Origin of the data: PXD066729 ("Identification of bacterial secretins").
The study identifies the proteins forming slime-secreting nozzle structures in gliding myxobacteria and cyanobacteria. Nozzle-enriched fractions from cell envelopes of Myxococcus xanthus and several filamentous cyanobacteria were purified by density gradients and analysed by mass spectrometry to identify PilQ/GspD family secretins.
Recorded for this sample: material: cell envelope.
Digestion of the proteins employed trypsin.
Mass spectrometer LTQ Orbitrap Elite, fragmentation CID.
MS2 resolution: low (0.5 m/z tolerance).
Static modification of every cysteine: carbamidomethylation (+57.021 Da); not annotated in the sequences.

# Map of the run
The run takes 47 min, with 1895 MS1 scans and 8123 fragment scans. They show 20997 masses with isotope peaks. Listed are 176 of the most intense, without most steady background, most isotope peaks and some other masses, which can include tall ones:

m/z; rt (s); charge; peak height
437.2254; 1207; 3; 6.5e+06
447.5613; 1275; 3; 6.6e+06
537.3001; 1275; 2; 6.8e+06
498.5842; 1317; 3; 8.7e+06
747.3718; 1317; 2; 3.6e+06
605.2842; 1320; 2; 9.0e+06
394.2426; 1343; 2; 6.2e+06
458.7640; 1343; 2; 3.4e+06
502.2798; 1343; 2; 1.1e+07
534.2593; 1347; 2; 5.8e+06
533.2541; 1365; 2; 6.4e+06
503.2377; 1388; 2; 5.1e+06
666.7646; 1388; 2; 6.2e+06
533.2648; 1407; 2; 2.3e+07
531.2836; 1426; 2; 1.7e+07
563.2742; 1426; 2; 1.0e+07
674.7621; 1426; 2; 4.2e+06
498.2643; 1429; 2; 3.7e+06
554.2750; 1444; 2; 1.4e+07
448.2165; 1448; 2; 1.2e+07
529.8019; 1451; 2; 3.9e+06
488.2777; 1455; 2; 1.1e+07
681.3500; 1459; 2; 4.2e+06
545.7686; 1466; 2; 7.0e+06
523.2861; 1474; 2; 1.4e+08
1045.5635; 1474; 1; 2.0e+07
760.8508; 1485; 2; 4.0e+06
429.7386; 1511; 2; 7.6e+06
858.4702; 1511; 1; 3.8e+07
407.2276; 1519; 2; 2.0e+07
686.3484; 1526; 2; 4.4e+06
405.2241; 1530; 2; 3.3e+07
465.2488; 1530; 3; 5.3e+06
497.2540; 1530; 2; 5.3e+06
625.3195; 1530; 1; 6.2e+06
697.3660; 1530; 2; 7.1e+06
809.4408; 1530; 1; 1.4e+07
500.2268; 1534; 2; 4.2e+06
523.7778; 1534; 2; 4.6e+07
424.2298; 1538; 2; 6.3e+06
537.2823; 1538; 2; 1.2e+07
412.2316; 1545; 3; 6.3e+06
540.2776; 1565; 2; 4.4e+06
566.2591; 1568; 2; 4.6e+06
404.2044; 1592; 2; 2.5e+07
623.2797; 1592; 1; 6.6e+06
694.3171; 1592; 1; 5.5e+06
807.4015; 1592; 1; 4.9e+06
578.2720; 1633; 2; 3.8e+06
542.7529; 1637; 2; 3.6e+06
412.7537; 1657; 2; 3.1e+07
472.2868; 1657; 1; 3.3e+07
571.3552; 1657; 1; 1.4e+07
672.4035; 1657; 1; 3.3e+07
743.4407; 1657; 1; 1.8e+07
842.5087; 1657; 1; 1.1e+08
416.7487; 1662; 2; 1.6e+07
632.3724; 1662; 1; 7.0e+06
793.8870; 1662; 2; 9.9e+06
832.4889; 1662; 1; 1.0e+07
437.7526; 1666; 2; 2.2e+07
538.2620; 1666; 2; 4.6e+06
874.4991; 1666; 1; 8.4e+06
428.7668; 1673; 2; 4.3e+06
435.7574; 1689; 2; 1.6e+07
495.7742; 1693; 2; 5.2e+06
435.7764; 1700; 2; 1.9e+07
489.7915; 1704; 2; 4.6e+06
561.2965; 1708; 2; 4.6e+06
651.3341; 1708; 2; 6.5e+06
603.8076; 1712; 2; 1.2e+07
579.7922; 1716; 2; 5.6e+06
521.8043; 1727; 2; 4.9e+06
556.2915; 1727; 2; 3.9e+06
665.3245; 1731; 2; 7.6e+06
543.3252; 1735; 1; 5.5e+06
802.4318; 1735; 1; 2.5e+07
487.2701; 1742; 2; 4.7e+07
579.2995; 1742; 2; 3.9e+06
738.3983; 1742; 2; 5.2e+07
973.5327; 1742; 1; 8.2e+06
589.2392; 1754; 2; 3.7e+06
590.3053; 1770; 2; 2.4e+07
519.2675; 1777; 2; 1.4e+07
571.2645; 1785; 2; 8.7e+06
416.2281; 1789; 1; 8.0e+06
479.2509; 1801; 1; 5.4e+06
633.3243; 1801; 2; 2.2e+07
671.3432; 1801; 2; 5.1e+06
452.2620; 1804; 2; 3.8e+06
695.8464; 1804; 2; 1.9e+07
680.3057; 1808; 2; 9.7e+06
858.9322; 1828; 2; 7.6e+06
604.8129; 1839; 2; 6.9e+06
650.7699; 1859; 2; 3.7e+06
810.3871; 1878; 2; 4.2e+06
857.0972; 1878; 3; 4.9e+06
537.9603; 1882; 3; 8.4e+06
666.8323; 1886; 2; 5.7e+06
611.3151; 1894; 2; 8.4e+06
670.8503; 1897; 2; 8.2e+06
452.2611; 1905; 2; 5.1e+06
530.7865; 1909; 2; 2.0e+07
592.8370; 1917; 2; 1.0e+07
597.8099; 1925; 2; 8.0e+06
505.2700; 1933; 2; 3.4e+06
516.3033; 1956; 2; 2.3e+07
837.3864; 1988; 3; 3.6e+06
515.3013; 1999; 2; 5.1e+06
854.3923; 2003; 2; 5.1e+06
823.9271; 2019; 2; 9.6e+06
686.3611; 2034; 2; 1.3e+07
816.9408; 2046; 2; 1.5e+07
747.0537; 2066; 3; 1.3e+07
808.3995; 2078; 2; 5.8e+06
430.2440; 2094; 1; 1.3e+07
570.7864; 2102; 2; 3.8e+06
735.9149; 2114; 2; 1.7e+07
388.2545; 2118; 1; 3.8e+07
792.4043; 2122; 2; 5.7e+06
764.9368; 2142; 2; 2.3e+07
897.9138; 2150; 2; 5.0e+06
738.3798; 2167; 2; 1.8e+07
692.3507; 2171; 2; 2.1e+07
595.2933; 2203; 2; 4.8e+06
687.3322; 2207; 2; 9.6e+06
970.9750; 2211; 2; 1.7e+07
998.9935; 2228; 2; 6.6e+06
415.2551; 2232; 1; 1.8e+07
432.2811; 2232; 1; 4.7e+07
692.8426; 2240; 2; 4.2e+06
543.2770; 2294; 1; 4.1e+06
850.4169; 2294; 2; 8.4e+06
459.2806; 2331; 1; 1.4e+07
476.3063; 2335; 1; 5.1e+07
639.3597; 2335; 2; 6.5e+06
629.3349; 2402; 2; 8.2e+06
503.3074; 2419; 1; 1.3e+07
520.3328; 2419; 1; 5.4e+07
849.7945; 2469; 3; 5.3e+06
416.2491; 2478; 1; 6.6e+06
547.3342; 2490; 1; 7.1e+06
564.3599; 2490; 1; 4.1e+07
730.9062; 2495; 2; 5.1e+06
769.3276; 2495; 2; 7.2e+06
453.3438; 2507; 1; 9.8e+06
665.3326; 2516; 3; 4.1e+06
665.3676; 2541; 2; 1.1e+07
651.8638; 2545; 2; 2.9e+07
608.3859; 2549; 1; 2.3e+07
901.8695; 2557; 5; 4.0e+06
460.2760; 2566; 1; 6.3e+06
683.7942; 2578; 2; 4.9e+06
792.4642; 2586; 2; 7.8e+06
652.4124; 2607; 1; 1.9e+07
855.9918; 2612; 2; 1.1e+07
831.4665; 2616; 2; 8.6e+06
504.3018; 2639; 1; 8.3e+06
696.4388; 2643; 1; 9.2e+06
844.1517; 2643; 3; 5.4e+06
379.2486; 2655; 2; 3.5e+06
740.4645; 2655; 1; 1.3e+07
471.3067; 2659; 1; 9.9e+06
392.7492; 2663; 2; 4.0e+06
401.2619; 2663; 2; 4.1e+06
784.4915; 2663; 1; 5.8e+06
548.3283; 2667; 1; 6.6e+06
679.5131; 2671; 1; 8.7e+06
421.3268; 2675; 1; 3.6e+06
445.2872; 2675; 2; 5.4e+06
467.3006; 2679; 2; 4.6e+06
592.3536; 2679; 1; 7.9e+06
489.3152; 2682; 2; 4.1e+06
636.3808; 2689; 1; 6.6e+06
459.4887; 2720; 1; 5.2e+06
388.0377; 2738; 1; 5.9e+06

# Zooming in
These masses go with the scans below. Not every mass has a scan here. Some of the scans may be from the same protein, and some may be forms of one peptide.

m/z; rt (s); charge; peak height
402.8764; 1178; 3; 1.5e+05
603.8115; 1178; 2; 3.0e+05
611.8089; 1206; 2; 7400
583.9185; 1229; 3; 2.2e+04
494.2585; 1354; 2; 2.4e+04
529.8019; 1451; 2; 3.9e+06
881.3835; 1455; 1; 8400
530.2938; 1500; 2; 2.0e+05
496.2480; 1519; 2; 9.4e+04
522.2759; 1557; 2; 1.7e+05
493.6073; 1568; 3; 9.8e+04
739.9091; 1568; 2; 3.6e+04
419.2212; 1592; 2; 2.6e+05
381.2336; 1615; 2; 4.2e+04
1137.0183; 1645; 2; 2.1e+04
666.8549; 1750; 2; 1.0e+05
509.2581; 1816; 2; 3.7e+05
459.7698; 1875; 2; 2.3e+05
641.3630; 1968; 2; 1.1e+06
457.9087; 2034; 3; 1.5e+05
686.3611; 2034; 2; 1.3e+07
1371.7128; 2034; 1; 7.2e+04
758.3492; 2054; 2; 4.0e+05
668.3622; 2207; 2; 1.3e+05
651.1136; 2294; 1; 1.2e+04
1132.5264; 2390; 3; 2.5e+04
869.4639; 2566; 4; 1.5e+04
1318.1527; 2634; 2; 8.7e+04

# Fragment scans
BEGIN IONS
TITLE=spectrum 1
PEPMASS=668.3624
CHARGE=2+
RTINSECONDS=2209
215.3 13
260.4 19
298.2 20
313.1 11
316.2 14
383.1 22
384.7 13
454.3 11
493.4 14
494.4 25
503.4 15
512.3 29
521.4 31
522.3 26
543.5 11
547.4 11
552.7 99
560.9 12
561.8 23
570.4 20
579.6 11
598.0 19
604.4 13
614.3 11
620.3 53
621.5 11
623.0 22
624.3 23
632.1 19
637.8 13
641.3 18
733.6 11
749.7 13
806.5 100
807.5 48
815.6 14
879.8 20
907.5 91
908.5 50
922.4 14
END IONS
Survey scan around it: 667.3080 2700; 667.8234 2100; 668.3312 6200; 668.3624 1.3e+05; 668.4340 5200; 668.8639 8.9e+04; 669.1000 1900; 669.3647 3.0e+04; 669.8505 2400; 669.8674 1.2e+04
Shortlist:
  VDTLTGEVNFLK	98%
Matched peaks:
| m/z | ion |
|---|---|
| 806.5 | y7 |
| 907.5 | y8 |
| 620.3 | y5 |
| 908.5 | y8+i |
| 807.5 | y7+i |
| 521.4 | y4 |
| 512.3 | b5-H2O |
| 298.2 | b3-H2O |
| 260.4 | y2 |
| 503.4 | y4-H2O |
| 316.2 | b3 |
| 815.6 | b8 |
| 215.3 | b2 |
| 749.7 | y6 |
| 621.5 | y5+i |
| 454.3 | y8²⁺ |

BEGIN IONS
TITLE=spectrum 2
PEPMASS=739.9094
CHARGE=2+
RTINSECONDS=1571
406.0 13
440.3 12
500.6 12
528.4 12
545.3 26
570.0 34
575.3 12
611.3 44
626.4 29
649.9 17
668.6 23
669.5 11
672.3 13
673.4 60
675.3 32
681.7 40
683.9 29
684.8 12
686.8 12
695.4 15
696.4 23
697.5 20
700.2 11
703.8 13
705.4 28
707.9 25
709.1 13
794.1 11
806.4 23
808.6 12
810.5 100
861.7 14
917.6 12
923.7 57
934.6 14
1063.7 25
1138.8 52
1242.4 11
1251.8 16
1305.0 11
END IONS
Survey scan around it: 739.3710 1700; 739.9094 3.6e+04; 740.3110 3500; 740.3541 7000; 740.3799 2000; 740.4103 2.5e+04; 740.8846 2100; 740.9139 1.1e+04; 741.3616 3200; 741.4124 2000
Shortlist:
  VQISQLHQEIQR	95%
Matched peaks:
| m/z | ion |
|---|---|
| 810.5 | y6 |
| 673.4 | y5 |
| 923.7 | y7 |
| 1138.8 | y9 |
| 681.7 | y11-H2O²⁺ |
| 570.0 | y9²⁺ |
| 626.4 | y10²⁺ |
| 545.3 | y4 |
| 1063.7 | b9 |
| 806.4 | b7 |
| 1251.8 | y10 |
| 934.6 | b8 |
| 406.0 | y6²⁺ |
| 528.4 | a5 or y4-NH3 |
| 917.6 | b8-NH3 |
| 1305.0 | b11 |

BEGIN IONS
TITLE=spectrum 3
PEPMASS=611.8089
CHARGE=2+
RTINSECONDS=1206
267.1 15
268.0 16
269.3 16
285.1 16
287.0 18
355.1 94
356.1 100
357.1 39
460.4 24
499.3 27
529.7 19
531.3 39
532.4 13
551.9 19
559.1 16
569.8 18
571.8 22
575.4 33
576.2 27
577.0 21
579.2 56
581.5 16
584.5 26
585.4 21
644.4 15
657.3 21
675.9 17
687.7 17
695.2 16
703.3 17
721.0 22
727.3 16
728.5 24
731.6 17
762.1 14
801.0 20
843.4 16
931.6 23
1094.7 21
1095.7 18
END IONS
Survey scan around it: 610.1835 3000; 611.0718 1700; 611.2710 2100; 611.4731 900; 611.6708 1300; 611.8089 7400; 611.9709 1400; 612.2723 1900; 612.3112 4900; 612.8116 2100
Shortlist:
  KM[Dioxidation]AESLATSPR	90%
Matched peaks:
| m/z | ion |
|---|---|
| 579.2 | b5 |
| 531.3 | y5 |
| 460.4 | y4 |
| 931.6 | y9 |
| 1094.7 | y10 |
| 1095.7 | y10+i |
| 731.6 | y7 |
| 644.4 | y6 |
| 532.4 | y5+i |

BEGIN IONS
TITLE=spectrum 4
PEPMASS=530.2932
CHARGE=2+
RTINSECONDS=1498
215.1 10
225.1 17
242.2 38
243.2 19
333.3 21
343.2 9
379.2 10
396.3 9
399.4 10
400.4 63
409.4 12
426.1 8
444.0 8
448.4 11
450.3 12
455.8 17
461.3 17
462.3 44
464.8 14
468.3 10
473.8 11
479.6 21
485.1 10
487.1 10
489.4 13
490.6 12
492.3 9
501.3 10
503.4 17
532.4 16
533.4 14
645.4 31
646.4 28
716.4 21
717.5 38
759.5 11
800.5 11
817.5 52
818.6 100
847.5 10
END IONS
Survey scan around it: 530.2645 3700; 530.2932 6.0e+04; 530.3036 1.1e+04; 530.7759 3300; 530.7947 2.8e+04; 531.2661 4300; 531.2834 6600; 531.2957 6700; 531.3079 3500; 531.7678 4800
Shortlist:
  IQTALAQ[Deamidated]TGR	95%
Matched peaks:
| m/z | ion |
|---|---|
| 818.6 | y8 |
| 462.3 | y4 |
| 717.5 | y7 |
| 242.2 | b2 |
| 333.3 | y3 |
| 225.1 | b2-NH3 |
| 533.4 | y5 |
| 396.3 | b4-H2O |
| 343.2 | b3 |

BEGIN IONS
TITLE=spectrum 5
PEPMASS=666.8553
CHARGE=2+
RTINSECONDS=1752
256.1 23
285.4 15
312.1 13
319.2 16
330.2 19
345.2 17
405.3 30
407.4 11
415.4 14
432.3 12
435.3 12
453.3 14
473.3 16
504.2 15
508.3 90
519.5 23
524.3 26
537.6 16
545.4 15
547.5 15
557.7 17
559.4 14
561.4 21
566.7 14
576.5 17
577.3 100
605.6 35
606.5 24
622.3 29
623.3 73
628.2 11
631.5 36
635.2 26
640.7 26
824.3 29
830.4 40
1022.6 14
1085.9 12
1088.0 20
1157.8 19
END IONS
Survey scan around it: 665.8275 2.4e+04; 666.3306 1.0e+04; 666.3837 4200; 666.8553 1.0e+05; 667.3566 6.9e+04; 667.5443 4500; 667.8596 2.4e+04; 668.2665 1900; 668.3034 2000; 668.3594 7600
Shortlist: unknown

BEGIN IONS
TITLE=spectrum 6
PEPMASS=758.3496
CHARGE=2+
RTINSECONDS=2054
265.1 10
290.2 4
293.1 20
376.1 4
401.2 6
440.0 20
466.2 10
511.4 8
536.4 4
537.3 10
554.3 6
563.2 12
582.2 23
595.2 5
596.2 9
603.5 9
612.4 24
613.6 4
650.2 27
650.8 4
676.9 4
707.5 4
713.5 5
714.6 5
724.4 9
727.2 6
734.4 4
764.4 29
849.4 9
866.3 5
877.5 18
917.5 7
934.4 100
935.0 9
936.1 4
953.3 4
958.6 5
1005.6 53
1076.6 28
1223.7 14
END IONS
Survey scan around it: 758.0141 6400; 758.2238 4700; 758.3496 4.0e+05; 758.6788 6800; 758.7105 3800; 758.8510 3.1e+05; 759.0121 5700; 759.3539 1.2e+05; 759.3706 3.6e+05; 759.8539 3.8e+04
Shortlist:
  YEFAAGVNTCLDR	99%
Matched peaks:
| m/z | ion |
|---|---|
| 934.4 | y8 |
| 1005.6 | y9 |
| 1076.6 | y10 |
| 612.4 | y11²⁺ |
| 582.2 | b5 |
| 440.0 | b3 |
| 293.1 | b2 |
| 877.5 | y7 |
| 1223.7 | y11 |
| 563.2 | y4 |
| 265.1 | a2 |
| 603.5 | y11-H2O²⁺ |
| 511.4 | b4 |
| 917.5 | y8-NH3 |
| 554.3 | a5 |
| 290.2 | y2 |
| 676.9 | y12²⁺ |
| 953.3 | b9 |

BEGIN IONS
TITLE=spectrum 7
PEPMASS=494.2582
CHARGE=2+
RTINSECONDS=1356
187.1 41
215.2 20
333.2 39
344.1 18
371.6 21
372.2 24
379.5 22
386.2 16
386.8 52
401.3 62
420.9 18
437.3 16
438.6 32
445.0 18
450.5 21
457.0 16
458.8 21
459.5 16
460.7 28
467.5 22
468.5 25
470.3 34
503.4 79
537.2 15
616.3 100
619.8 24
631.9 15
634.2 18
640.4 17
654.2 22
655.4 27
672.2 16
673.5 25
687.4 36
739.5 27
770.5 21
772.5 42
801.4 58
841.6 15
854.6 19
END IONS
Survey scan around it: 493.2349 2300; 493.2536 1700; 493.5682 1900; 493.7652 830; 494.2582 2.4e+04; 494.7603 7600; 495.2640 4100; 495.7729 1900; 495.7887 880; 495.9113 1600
Shortlist:
  GENALK[Acetyl]DAK	90%
Matched peaks:
| m/z | ion |
|---|---|
| 616.3 | y5 |
| 503.4 | y4 |
| 401.3 | y7²⁺ |
| 801.4 | y7 |
| 187.1 | b2 |
| 333.2 | y3 |
| 687.4 | y6 |
| 655.4 | b6 |
| 372.2 | b4 |
| 770.5 | b7 |
| 841.6 | b8 |

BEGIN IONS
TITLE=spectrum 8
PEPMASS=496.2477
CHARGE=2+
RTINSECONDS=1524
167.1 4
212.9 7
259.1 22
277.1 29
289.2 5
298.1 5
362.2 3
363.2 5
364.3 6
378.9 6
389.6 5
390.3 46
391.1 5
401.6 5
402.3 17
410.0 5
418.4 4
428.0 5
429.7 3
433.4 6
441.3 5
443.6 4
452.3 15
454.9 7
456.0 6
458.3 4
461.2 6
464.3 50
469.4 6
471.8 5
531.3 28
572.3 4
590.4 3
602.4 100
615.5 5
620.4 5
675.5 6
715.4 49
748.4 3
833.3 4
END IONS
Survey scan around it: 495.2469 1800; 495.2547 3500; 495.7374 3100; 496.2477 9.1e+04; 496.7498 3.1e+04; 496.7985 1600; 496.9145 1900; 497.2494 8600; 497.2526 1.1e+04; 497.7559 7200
Shortlist:
  M[Oxidation]EIAELNR	90%
Matched peaks:
| m/z | ion |
|---|---|
| 602.4 | y5 |
| 715.4 | y6 |
| 390.3 | b3 |
| 277.1 | b2 |
| 531.3 | y4 |
| 259.1 | b2-H2O |
| 402.3 | y3 |
| 461.2 | b4 |
| 289.2 | y2 |
| 391.1 | b3+i |
| 572.3 | b5-H2O |
| 590.4 | b5 |
| 362.2 | a3 |

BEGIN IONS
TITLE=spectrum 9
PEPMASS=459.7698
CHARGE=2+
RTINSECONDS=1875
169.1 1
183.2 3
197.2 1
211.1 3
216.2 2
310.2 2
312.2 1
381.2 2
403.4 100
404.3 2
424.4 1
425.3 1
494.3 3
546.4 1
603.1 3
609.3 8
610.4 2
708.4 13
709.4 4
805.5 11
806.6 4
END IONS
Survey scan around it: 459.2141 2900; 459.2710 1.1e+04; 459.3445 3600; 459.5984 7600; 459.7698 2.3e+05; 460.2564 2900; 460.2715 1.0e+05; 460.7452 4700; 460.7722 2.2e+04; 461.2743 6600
Shortlist:
  [Gln->pyro-Glu]-QVTLIAYK	99%
Matched peaks:
| m/z | ion |
|---|---|
| 708.4 | y6 |
| 609.3 | b6 |
| 709.4 | y6+i |
| 211.1 | b2 |
| 494.3 | y4 |
| 183.2 | a2 |
| 610.4 | b6+i |
| 310.2 | y2 |
| 381.2 | y3 |
| 425.3 | b4 |
| 312.2 | b3 |

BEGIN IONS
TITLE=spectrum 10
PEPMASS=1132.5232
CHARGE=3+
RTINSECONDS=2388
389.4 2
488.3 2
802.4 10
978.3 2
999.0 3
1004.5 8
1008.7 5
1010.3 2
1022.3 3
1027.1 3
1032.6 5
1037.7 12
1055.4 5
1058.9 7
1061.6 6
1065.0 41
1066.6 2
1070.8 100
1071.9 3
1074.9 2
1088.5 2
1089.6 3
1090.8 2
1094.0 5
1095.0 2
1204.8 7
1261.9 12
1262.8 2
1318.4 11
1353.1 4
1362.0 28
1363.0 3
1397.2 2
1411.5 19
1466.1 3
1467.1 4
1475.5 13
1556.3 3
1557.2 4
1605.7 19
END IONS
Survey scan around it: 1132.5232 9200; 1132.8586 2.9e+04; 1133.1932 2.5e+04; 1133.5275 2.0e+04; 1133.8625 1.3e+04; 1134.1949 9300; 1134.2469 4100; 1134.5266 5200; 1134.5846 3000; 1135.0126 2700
Shortlist:
  YGGTASSCTSGSYNDRDDLVFGVAAAVASAAPEK at M+1	50%
Matched peaks:
| m/z | ion |
|---|---|
| 1362.0 | b27²⁺ |
| 802.4 | y24-H2O³⁺ |
| 1004.5 | b19²⁺ |
| 1066.6 | y12-H2O |
| 1088.5 | a12 |
| 1397.2 | b28²⁺ |

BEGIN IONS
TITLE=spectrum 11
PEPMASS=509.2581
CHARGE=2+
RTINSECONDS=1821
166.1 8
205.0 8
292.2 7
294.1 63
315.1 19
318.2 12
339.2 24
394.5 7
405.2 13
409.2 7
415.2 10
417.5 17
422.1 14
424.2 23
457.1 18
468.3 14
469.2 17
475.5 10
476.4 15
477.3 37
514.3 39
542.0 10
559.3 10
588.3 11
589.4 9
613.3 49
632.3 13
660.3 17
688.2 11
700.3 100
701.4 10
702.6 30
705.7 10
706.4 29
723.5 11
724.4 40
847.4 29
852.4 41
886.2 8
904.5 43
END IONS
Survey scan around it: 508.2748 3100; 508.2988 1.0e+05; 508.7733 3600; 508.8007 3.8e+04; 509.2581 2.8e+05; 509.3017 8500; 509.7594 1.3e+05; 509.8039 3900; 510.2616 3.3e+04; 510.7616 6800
Shortlist:
  LGM[Oxidation]SVGYKF	99%
Matched peaks:
| m/z | ion |
|---|---|
| 700.3 | y6 |
| 294.1 | y2 |
| 613.3 | y5 |
| 904.5 | y8 |
| 852.4 | b8 |
| 724.4 | b7 |
| 514.3 | y4 |
| 706.4 | b7-H2O |
| 847.4 | y7 |
| 424.2 | y7²⁺ |
| 457.1 | y3 |
| 405.2 | b4 |
| 318.2 | b3 |
| 701.4 | y6+i |
| 166.1 | y1 |

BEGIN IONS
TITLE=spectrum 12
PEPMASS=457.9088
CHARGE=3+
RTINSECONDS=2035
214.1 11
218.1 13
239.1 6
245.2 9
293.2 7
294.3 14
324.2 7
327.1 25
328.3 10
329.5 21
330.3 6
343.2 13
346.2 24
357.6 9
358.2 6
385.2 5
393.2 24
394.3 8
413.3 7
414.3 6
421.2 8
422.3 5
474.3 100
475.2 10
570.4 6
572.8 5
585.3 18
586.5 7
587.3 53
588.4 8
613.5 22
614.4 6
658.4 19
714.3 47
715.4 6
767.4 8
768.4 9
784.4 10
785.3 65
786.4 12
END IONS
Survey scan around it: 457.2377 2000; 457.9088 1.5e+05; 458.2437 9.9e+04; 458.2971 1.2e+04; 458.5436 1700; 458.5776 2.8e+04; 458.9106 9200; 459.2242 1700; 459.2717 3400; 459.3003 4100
Shortlist:
  LNDLEEALQQAK	99%
Matched peaks:
| m/z | ion |
|---|---|
| 474.3 | y4 |
| 785.3 | b7 |
| 587.3 | y5 |
| 714.3 | b6 |
| 393.2 | b7²⁺ |
| 346.2 | y3 |
| 613.5 | b11²⁺ |
| 658.4 | y6 |
| 585.3 | b5 |
| 294.3 | y5²⁺ |
| 343.2 | b3 |
| 218.1 | y2 |
| 786.4 | b7+i |
| 475.2 | y4+i |
| 357.6 | b6²⁺ |
| 588.4 | y5+i |
| 767.4 | b7-H2O |
| 586.5 | b5+i |
| 570.4 | y5-NH3 |
| 715.4 | b6+i |
| 572.8 | y10²⁺ |

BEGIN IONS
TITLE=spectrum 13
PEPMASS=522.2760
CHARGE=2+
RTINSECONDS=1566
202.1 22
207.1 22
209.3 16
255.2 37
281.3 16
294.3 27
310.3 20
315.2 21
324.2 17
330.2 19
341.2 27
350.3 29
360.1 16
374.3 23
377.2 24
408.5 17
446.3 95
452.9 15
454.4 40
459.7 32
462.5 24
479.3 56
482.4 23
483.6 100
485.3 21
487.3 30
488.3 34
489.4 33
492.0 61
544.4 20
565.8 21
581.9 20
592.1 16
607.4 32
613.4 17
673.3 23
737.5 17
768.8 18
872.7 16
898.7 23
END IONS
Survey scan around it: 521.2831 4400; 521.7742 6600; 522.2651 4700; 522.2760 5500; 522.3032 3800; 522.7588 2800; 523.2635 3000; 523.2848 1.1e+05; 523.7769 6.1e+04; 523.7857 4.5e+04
Shortlist: none found

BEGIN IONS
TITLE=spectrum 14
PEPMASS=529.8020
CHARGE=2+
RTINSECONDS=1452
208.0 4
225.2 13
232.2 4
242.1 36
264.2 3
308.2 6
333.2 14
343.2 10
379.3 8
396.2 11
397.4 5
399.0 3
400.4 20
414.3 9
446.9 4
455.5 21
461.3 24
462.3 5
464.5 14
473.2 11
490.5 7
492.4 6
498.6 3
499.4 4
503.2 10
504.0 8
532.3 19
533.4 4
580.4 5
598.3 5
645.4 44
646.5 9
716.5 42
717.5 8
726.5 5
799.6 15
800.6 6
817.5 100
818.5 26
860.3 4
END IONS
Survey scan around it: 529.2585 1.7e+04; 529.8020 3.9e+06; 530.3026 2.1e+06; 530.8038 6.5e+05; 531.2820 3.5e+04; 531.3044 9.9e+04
Against scan 4, this peptide measures about 0.98 Da lighter. Recurring here: scan 4's b2, b3 and y3.
Shortlist:
  IQTALAQTGR	99%
Matched peaks:
| m/z | ion |
|---|---|
| 817.5 | y8 |
| 645.4 | y6 |
| 716.5 | y7 |
| 242.1 | b2 |
| 818.5 | y8+i |
| 461.3 | y4 |
| 400.4 | y8-H2O²⁺ |
| 532.3 | y5 |
| 799.6 | y8-H2O or a8 |
| 464.5 | y9-H2O²⁺ |
| 333.2 | y3 |
| 225.2 | b2-NH3 |
| 396.2 | b4-H2O |
| 473.2 | y9²⁺ |
| 343.2 | b3 |
| 646.5 | y6+i |
| 414.3 | b4 |
| 717.5 | y7+i |
| 598.3 | b6 |
| 462.3 | y4+i |
| 726.5 | b7 |
| 580.4 | b6-H2O |
| 533.4 | y5+i |
| 499.4 | a5 |
| 232.2 | y2 |

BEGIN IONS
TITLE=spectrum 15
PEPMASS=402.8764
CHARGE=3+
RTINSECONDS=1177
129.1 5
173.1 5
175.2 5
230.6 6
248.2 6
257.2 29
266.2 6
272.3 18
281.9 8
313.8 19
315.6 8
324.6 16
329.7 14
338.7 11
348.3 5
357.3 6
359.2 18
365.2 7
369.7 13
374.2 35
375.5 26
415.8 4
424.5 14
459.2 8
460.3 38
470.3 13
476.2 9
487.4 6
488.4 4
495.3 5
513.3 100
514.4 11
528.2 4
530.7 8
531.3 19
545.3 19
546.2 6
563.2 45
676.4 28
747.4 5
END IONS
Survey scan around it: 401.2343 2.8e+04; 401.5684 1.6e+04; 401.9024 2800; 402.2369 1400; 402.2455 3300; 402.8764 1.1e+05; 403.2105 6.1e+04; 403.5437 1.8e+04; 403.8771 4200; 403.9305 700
Against scan 3, the neutral mass is about 16.00 Da lighter. Shared peaks include scan 3's y4 and y5. Moved by the same mass: that scan's b5 to 563.2.
Shortlist:
  KM[Oxidation]AESLATSPR	99%
Matched peaks:
| m/z | ion |
|---|---|
| 563.2 | b5 |
| 460.3 | y4 |
| 374.2 | b7²⁺ |
| 257.2 | y5-H2O²⁺ |
| 676.4 | b6 |
| 545.3 | b5-H2O |
| 531.3 | y5 |
| 313.8 | y6-H2O²⁺ |
| 359.2 | y3 |
| 272.3 | y2 |
| 329.7 | b6-H2O²⁺ |
| 338.7 | b6²⁺ |
| 476.2 | b4 |
| 459.2 | b4-NH3 or b9-H2O²⁺ |
| 365.2 | b7-H2O²⁺ |
| 248.2 | a2 |
| 266.2 | y5²⁺ |
| 357.3 | y7-H2O²⁺ |
| 175.2 | y1 |
| 747.4 | b7 |
| 415.8 | b8-H2O²⁺ |

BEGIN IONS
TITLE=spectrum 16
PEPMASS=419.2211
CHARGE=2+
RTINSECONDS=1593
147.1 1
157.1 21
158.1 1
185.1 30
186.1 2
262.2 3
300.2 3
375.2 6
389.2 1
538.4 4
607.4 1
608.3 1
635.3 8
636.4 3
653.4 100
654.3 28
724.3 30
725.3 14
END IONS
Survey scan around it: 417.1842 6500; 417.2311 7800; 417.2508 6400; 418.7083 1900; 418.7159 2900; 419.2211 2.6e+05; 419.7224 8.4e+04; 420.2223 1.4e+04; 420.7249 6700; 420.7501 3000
Shortlist:
  LAYDIDK	90%
Matched peaks:
| m/z | ion |
|---|---|
| 653.4 | y5 |
| 724.3 | y6 |
| 185.1 | b2 |
| 654.3 | y5+i |
| 157.1 | a2 |
| 725.3 | y6+i |
| 635.3 | y5-H2O |
| 375.2 | y3 |
| 636.4 | y5-H2O+i |
| 262.2 | y2 |
| 147.1 | y1 |

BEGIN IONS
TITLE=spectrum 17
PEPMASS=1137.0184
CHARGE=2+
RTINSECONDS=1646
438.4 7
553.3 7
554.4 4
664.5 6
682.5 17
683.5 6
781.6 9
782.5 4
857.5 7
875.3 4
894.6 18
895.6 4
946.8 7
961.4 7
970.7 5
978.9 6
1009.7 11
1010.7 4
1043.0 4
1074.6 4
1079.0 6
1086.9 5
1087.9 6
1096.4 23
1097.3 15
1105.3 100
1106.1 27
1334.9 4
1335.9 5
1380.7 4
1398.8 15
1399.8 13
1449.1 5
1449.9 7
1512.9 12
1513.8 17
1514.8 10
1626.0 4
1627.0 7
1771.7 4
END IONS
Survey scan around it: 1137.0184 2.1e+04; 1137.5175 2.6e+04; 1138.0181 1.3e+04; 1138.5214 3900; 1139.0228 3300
Shortlist:
  TSQNSELN[Deamidated]NM[Oxidation]QDLVEDYKK	90%
  TSQN[Deamidated]SELNNM[Oxidation]QDLVEDYKK	5%
These differ only in where the modification sits.
Matched peaks (first sequence):
| m/z | ion |
|---|---|
| 894.6 | y7 |
| 682.5 | y5 |
| 1513.8 | y12 |
| 1398.8 | y11 |
| 1399.8 | y11+i |
| 1009.7 | y8 |
| 1514.8 | y12+i |
| 781.6 | y6 |
| 857.5 | b8-H2O |
| 553.3 | y4 |
| 438.4 | y3 |
| 1627.0 | y13 |
| 683.5 | y5+i |
| 664.5 | y5-H2O |
| 1086.9 | y18²⁺ |
| 782.5 | y6+i |
| 895.6 | y7+i |
| 1010.7 | y8+i |
| 1043.0 | y17²⁺ |
| 1380.7 | y11-H2O |

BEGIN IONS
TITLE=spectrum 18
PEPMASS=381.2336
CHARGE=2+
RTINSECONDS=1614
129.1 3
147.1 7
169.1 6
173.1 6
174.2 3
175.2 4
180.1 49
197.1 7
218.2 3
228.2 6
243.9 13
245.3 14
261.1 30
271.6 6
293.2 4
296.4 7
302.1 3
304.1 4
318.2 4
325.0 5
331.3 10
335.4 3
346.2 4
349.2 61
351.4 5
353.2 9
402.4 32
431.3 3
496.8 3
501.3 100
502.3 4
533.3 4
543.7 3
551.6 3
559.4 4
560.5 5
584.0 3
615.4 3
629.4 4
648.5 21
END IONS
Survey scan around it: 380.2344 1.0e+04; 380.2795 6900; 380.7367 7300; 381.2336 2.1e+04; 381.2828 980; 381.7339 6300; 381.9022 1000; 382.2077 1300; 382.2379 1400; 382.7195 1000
Shortlist:
  M[Oxidation]LVALAK	98%
Matched peaks:
| m/z | ion |
|---|---|
| 501.3 | y5 |
| 402.4 | y4 |
| 261.1 | b2 |
| 331.3 | y3 |
| 147.1 | y1 |
| 502.3 | y5+i |
| 129.1 | y1-H2O |
| 615.4 | b6 |
| 218.2 | y2 |
| 431.3 | b4 |

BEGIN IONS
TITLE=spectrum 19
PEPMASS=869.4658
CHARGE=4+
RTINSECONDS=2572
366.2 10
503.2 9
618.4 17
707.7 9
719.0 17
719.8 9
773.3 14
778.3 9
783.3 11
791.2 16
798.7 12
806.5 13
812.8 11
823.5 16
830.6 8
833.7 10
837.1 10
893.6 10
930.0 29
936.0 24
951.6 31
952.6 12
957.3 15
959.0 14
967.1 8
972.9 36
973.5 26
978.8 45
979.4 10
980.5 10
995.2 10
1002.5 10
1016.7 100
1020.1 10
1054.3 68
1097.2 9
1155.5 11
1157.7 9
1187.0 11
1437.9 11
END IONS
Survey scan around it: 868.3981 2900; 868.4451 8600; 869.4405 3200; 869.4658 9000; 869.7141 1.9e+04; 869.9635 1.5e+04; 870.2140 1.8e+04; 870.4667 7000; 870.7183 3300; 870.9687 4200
Shortlist: not identified

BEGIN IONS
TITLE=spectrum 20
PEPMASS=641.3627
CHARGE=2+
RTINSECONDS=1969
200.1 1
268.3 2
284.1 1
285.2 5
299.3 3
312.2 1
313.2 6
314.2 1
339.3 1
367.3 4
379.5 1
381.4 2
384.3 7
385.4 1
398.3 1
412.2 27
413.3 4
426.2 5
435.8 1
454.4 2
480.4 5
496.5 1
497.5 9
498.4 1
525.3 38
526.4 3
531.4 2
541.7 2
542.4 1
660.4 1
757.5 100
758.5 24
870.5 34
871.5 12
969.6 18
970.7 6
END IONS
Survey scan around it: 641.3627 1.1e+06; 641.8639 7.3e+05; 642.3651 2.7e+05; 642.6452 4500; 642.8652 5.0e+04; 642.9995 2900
Shortlist:
  AGAIVIPEGEGLR	99%
Matched peaks:
| m/z | ion |
|---|---|
| 757.5 | y7 |
| 525.3 | b6 |
| 870.5 | y8 |
| 412.2 | b5 |
| 758.5 | y7+i |
| 969.6 | y9 |
| 871.5 | y8+i |
| 497.5 | a6 |
| 384.3 | a5 |
| 313.2 | b4 |
| 970.7 | y9+i |
| 285.2 | a4 |
| 413.3 | b5+i |
| 526.4 | b6+i |
| 531.4 | y5 |

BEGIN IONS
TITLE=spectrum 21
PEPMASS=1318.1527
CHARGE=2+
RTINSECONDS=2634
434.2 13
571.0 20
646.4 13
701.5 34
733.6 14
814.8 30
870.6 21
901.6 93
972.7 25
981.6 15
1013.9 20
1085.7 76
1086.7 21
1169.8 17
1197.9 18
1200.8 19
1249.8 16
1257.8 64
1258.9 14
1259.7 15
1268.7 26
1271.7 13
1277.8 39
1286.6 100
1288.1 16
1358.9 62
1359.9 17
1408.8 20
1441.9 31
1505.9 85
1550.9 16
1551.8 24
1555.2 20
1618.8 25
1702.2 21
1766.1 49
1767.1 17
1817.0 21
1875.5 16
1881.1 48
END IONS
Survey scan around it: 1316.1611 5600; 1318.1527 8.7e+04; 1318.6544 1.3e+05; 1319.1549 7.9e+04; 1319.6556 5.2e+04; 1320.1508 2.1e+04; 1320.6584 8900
Shortlist:
  GPGQQTSVDFLM[Oxidation]TGDLASIIQEVGR	99%
Matched peaks:
| m/z | ion |
|---|---|
| 901.6 | y8 |
| 1505.9 | y14 |
| 1085.7 | y10 |
| 1257.8 | y12 |
| 1358.9 | y13 |
| 1766.1 | y16 |
| 1881.1 | y17 |
| 1277.8 | b12 |
| 701.5 | y6 |
| 814.8 | y7 |
| 972.7 | y9 |
| 1618.8 | y15 |
| 870.6 | b9 |
| 1086.7 | y10+i |
| 1200.8 | y11 |
| 1767.1 | y16+i |
| 1359.9 | y13+i |
| 1550.9 | b15 |
| 1249.8 | a12 |
| 1259.7 | b12-H2O |
| 981.6 | y18-H2O²⁺ |
| 1258.9 | y12+i |

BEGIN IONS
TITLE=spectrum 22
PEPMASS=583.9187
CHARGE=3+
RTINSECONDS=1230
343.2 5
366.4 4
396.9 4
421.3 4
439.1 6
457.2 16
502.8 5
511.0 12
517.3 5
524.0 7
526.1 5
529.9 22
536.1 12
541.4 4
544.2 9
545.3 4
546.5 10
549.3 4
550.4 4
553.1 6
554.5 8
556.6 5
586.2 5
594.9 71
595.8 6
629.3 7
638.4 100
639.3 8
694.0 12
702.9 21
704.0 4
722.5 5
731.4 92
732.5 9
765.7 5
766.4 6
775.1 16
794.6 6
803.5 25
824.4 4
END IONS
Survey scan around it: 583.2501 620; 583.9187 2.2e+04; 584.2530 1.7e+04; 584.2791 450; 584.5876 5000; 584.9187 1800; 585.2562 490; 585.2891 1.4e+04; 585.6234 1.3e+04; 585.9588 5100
Shortlist:
  GSGSGQ[Deamidated]SPSSGQ[Deamidated]HGTGFGR	85%
Matched peaks:
| m/z | ion |
|---|---|
| 638.4 | y13²⁺ |
| 731.4 | y7 or y15²⁺ |
| 594.9 | y12²⁺ |
| 803.5 | y17²⁺ |
| 702.9 | y14²⁺ |
| 457.2 | b6-H2O |
| 775.1 | y16²⁺ |
| 536.1 | y17³⁺ |
| 694.0 | y14-H2O²⁺ |
| 546.5 | y11²⁺ |
| 544.2 | b7-H2O |
| 502.8 | y10²⁺ |

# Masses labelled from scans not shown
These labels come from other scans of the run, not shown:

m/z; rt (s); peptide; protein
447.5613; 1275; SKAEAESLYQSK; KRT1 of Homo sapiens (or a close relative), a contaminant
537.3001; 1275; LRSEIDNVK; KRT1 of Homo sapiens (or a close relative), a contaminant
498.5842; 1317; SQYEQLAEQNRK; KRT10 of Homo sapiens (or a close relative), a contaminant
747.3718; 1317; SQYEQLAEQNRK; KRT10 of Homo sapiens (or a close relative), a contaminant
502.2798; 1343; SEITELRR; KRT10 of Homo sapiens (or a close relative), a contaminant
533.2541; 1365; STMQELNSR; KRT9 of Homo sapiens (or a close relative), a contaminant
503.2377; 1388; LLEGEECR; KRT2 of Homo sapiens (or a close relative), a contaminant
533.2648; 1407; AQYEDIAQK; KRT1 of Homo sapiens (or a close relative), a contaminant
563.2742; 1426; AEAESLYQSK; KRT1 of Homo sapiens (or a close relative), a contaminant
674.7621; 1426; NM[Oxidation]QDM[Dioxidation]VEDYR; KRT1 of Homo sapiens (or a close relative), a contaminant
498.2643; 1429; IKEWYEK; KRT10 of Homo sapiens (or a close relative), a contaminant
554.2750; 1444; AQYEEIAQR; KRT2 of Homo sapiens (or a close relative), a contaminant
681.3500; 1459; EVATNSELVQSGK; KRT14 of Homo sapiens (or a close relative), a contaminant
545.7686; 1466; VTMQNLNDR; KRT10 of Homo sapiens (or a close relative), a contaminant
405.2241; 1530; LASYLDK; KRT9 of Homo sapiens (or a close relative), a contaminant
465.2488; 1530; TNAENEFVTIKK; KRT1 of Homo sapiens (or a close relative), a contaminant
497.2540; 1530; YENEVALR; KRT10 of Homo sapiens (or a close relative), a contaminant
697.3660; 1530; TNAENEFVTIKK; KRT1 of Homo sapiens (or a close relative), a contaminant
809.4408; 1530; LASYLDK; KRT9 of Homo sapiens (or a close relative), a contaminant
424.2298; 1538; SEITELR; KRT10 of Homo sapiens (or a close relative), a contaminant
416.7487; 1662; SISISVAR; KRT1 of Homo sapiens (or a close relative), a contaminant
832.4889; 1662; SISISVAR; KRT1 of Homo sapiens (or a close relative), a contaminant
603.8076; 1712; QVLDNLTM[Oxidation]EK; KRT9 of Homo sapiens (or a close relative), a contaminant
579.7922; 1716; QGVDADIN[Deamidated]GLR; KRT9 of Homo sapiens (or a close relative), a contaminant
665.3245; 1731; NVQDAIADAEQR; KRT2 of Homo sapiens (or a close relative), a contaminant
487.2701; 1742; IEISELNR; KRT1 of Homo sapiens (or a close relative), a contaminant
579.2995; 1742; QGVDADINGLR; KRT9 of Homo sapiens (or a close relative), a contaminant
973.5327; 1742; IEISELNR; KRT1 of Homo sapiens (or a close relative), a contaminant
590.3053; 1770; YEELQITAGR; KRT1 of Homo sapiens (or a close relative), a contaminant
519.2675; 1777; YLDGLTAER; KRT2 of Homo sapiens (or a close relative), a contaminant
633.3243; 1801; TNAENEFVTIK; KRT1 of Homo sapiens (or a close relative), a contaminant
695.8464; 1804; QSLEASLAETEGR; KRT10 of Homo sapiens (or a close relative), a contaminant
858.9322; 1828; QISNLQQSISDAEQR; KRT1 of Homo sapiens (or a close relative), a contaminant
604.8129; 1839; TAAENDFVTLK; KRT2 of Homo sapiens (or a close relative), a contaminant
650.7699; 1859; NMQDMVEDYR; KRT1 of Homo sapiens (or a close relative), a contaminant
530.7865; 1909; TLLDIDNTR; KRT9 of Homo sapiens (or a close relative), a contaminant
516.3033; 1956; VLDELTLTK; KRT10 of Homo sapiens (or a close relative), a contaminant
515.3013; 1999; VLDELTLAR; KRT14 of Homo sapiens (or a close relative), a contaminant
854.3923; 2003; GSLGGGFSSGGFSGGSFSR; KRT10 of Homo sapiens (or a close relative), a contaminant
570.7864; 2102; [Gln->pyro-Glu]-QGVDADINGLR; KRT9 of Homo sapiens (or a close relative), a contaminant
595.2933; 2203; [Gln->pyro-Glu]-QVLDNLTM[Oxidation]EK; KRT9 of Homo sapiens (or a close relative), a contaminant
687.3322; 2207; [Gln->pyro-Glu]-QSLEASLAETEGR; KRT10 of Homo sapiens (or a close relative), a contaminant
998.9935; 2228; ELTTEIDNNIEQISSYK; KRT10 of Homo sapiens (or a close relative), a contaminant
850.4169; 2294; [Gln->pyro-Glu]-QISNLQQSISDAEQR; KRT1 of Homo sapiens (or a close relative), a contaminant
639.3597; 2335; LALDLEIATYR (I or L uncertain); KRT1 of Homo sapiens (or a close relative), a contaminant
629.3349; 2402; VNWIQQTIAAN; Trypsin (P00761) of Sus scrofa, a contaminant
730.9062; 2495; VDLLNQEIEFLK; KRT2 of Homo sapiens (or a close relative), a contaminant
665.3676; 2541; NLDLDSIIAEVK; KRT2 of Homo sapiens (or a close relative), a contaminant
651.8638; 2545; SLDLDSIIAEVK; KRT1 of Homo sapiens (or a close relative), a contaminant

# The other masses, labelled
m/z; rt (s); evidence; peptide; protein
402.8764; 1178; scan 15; KM[Oxidation]AESLATSPR; Penicillin-binding protein activator LpoB (Q1D0K1)
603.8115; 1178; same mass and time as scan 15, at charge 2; KM[Oxidation]AESLATSPR; Penicillin-binding protein activator LpoB (Q1D0K1)
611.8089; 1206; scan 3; KM[Dioxidation]AESLATSPR; Penicillin-binding protein activator LpoB (Q1D0K1)
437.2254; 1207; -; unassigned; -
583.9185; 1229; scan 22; GSGSGQ[Deamidated]SPSSGQ[Deamidated]HGTGFGR; HRNR of Homo sapiens, a contaminant
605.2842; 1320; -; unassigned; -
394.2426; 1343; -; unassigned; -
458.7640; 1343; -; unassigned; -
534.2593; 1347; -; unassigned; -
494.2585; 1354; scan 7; GENALK[Acetyl]DAK; KRT1 of Homo sapiens (or a close relative), a contaminant
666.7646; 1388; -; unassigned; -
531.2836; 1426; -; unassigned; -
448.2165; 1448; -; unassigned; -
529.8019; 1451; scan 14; IQTALAQTGR; Penicillin-binding protein activator LpoB (Q1D0K1)
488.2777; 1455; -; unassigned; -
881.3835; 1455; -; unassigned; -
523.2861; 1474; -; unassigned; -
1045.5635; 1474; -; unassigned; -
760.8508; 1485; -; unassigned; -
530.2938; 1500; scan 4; IQTALAQ[Deamidated]TGR; Penicillin-binding protein activator LpoB (Q1D0K1)
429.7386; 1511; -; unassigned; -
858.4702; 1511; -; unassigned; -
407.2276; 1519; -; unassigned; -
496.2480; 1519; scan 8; M[Oxidation]EIAELNR; -
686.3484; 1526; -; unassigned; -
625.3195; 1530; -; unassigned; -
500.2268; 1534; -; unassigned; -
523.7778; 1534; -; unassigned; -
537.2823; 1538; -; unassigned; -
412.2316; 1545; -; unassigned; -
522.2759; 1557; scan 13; unassigned; -
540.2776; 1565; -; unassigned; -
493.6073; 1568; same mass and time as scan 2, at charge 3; VQISQLHQEIQR; -
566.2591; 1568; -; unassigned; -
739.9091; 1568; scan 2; VQISQLHQEIQR; -
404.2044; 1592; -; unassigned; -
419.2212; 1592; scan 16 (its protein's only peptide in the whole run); LAYDIDK; rpsF (rests on one peptide)
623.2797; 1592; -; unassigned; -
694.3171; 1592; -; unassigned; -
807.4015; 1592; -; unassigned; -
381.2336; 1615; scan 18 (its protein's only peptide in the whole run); M[Oxidation]LVALAK; Zinc-binding dehydrogenase (A0A7Y4MRT6) (rests on one peptide)
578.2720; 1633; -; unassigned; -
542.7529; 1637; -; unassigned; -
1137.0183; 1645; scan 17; TSQNSELN[Deamidated]NM[Oxidation]QDLVEDYKK (site uncertain); KRT2 of Homo sapiens (or a close relative), a contaminant
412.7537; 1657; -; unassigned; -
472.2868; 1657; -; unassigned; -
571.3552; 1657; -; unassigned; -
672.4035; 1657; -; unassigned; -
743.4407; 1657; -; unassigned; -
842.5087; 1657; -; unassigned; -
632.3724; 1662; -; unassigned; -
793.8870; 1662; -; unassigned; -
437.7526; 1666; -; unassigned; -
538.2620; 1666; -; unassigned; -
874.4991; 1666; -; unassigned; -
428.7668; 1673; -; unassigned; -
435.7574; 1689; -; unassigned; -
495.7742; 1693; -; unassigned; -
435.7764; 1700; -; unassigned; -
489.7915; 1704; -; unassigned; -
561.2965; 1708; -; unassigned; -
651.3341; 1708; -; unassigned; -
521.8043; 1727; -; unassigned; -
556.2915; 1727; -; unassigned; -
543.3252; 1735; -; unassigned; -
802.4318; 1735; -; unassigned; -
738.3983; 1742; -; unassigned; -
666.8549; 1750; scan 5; unassigned; -
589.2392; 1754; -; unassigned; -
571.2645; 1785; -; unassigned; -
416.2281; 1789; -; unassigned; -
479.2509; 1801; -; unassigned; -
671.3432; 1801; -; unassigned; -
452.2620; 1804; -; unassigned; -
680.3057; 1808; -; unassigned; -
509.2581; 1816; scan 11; LGM[Oxidation]SVGYKF; Outer membrane protein beta-barrel domain-containing protein (Q1D0J9)
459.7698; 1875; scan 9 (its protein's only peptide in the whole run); [Gln->pyro-Glu]-QVTLIAYK; Lipoprotein (Q1DDQ0) (rests on one peptide)
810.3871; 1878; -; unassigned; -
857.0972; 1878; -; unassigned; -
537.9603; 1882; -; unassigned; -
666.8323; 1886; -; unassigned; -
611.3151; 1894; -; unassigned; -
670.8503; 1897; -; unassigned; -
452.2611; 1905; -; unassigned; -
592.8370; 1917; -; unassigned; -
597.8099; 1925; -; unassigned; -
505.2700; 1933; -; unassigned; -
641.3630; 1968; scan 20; AGAIVIPEGEGLR; Outer membrane protein beta-barrel domain-containing protein (Q1D0J9)
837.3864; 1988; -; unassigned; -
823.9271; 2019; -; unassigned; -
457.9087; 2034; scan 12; LNDLEEALQQAK; KRT2 of Homo sapiens (or a close relative), a contaminant
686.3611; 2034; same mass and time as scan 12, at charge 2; LNDLEEALQQAK; KRT2 of Homo sapiens (or a close relative), a contaminant
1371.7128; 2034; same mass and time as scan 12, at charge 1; LNDLEEALQQAK; KRT2 of Homo sapiens (or a close relative), a contaminant
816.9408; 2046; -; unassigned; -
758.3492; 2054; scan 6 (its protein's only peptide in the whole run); YEFAAGVNTCLDR; SLH domain-containing protein (A0A5M3TA05) (rests on one peptide)
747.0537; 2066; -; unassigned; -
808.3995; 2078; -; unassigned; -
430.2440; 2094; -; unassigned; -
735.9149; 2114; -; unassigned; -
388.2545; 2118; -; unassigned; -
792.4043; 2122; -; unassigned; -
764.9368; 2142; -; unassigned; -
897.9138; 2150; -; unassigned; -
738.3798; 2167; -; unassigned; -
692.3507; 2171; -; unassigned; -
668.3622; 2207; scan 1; VDTLTGEVNFLK; -
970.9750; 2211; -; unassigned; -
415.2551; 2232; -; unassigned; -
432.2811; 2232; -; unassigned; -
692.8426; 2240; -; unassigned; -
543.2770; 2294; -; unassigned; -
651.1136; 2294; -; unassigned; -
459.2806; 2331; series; probably an ethoxylated polymer, one of a series 44.026 Da apart in neutral mass; -
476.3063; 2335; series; probably an ethoxylated polymer, one of a series 44.026 Da apart in neutral mass; -
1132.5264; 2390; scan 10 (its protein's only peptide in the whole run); YGGTASSCTSGSYNDRDDLVFGVAAAVASAAPEK at M+1 (uncertain); Uncharacterized protein (Q1D8D6), if the peptide is right (rests on one peptide)
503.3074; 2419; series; probably an ethoxylated polymer, one of a series 44.026 Da apart in neutral mass; -
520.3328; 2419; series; probably an ethoxylated polymer, one of a series 44.026 Da apart in neutral mass; -
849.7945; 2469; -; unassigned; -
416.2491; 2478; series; probably an ethoxylated polymer, one of a series 44.026 Da apart in neutral mass; -
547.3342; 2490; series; probably an ethoxylated polymer, one of a series 44.026 Da apart in neutral mass; -
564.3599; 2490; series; probably an ethoxylated polymer, one of a series 44.026 Da apart in neutral mass; -
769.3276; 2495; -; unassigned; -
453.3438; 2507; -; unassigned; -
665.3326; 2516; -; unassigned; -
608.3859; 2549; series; probably an ethoxylated polymer, one of a series 44.026 Da apart in neutral mass; -
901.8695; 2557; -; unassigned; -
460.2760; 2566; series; probably an ethoxylated polymer, one of a series 44.026 Da apart in neutral mass; -
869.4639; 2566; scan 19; unassigned; -
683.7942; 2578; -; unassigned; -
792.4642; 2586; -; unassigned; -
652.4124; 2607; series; probably an ethoxylated polymer, one of a series 44.026 Da apart in neutral mass; -
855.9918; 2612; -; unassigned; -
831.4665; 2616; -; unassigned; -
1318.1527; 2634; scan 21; GPGQQTSVDFLM[Oxidation]TGDLASIIQEVGR; Penicillin-binding protein activator LpoB (Q1D0K1)
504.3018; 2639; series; probably an ethoxylated polymer, one of a series 44.026 Da apart in neutral mass; -
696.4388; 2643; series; probably an ethoxylated polymer, one of a series 44.026 Da apart in neutral mass; -
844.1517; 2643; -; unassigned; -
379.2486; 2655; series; probably an ethoxylated polymer, one of a series 44.026 Da apart in neutral mass; -
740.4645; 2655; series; probably an ethoxylated polymer, one of a series 44.026 Da apart in neutral mass; -
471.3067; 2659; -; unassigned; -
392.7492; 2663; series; probably an ethoxylated polymer, one of a series 44.026 Da apart in neutral mass; -
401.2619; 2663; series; probably an ethoxylated polymer, one of a series 44.026 Da apart in neutral mass; -
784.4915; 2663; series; probably an ethoxylated polymer, one of a series 44.026 Da apart in neutral mass; -
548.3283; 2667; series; probably an ethoxylated polymer, one of a series 44.026 Da apart in neutral mass; -
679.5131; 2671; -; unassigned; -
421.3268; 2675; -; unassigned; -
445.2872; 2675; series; probably an ethoxylated polymer, one of a series 44.026 Da apart in neutral mass; -
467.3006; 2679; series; probably an ethoxylated polymer, one of a series 44.026 Da apart in neutral mass; -
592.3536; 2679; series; probably an ethoxylated polymer, one of a series 44.026 Da apart in neutral mass; -
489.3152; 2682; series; probably an ethoxylated polymer, one of a series 44.026 Da apart in neutral mass; -
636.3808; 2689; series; probably an ethoxylated polymer, one of a series 44.026 Da apart in neutral mass; -
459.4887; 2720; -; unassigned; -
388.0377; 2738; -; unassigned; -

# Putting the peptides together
- Scans 3, 4, 14, 15 and 21: 3 peptides of Penicillin-binding protein activator LpoB (MXAN_5684, Q1D0K1, Myxococcus xanthus). These scans cover residues 54-64, 99-108 and 139-163 of its 202 residues.
- Scans 11 and 20: 2 peptides of Outer membrane protein beta-barrel domain-containing protein (MXAN_5686, Q1D0J9, Myxococcus xanthus). These scans cover residues 128-140 and 180-188 of its 188 residues.
- Scans 12 and 17: 2 peptides of Keratin, type II cytoskeletal 2 epidermal (KRT2, P35908, Homo sapiens), a common contaminant. These scans cover residues 248-266 and 442-453 of its 639 residues.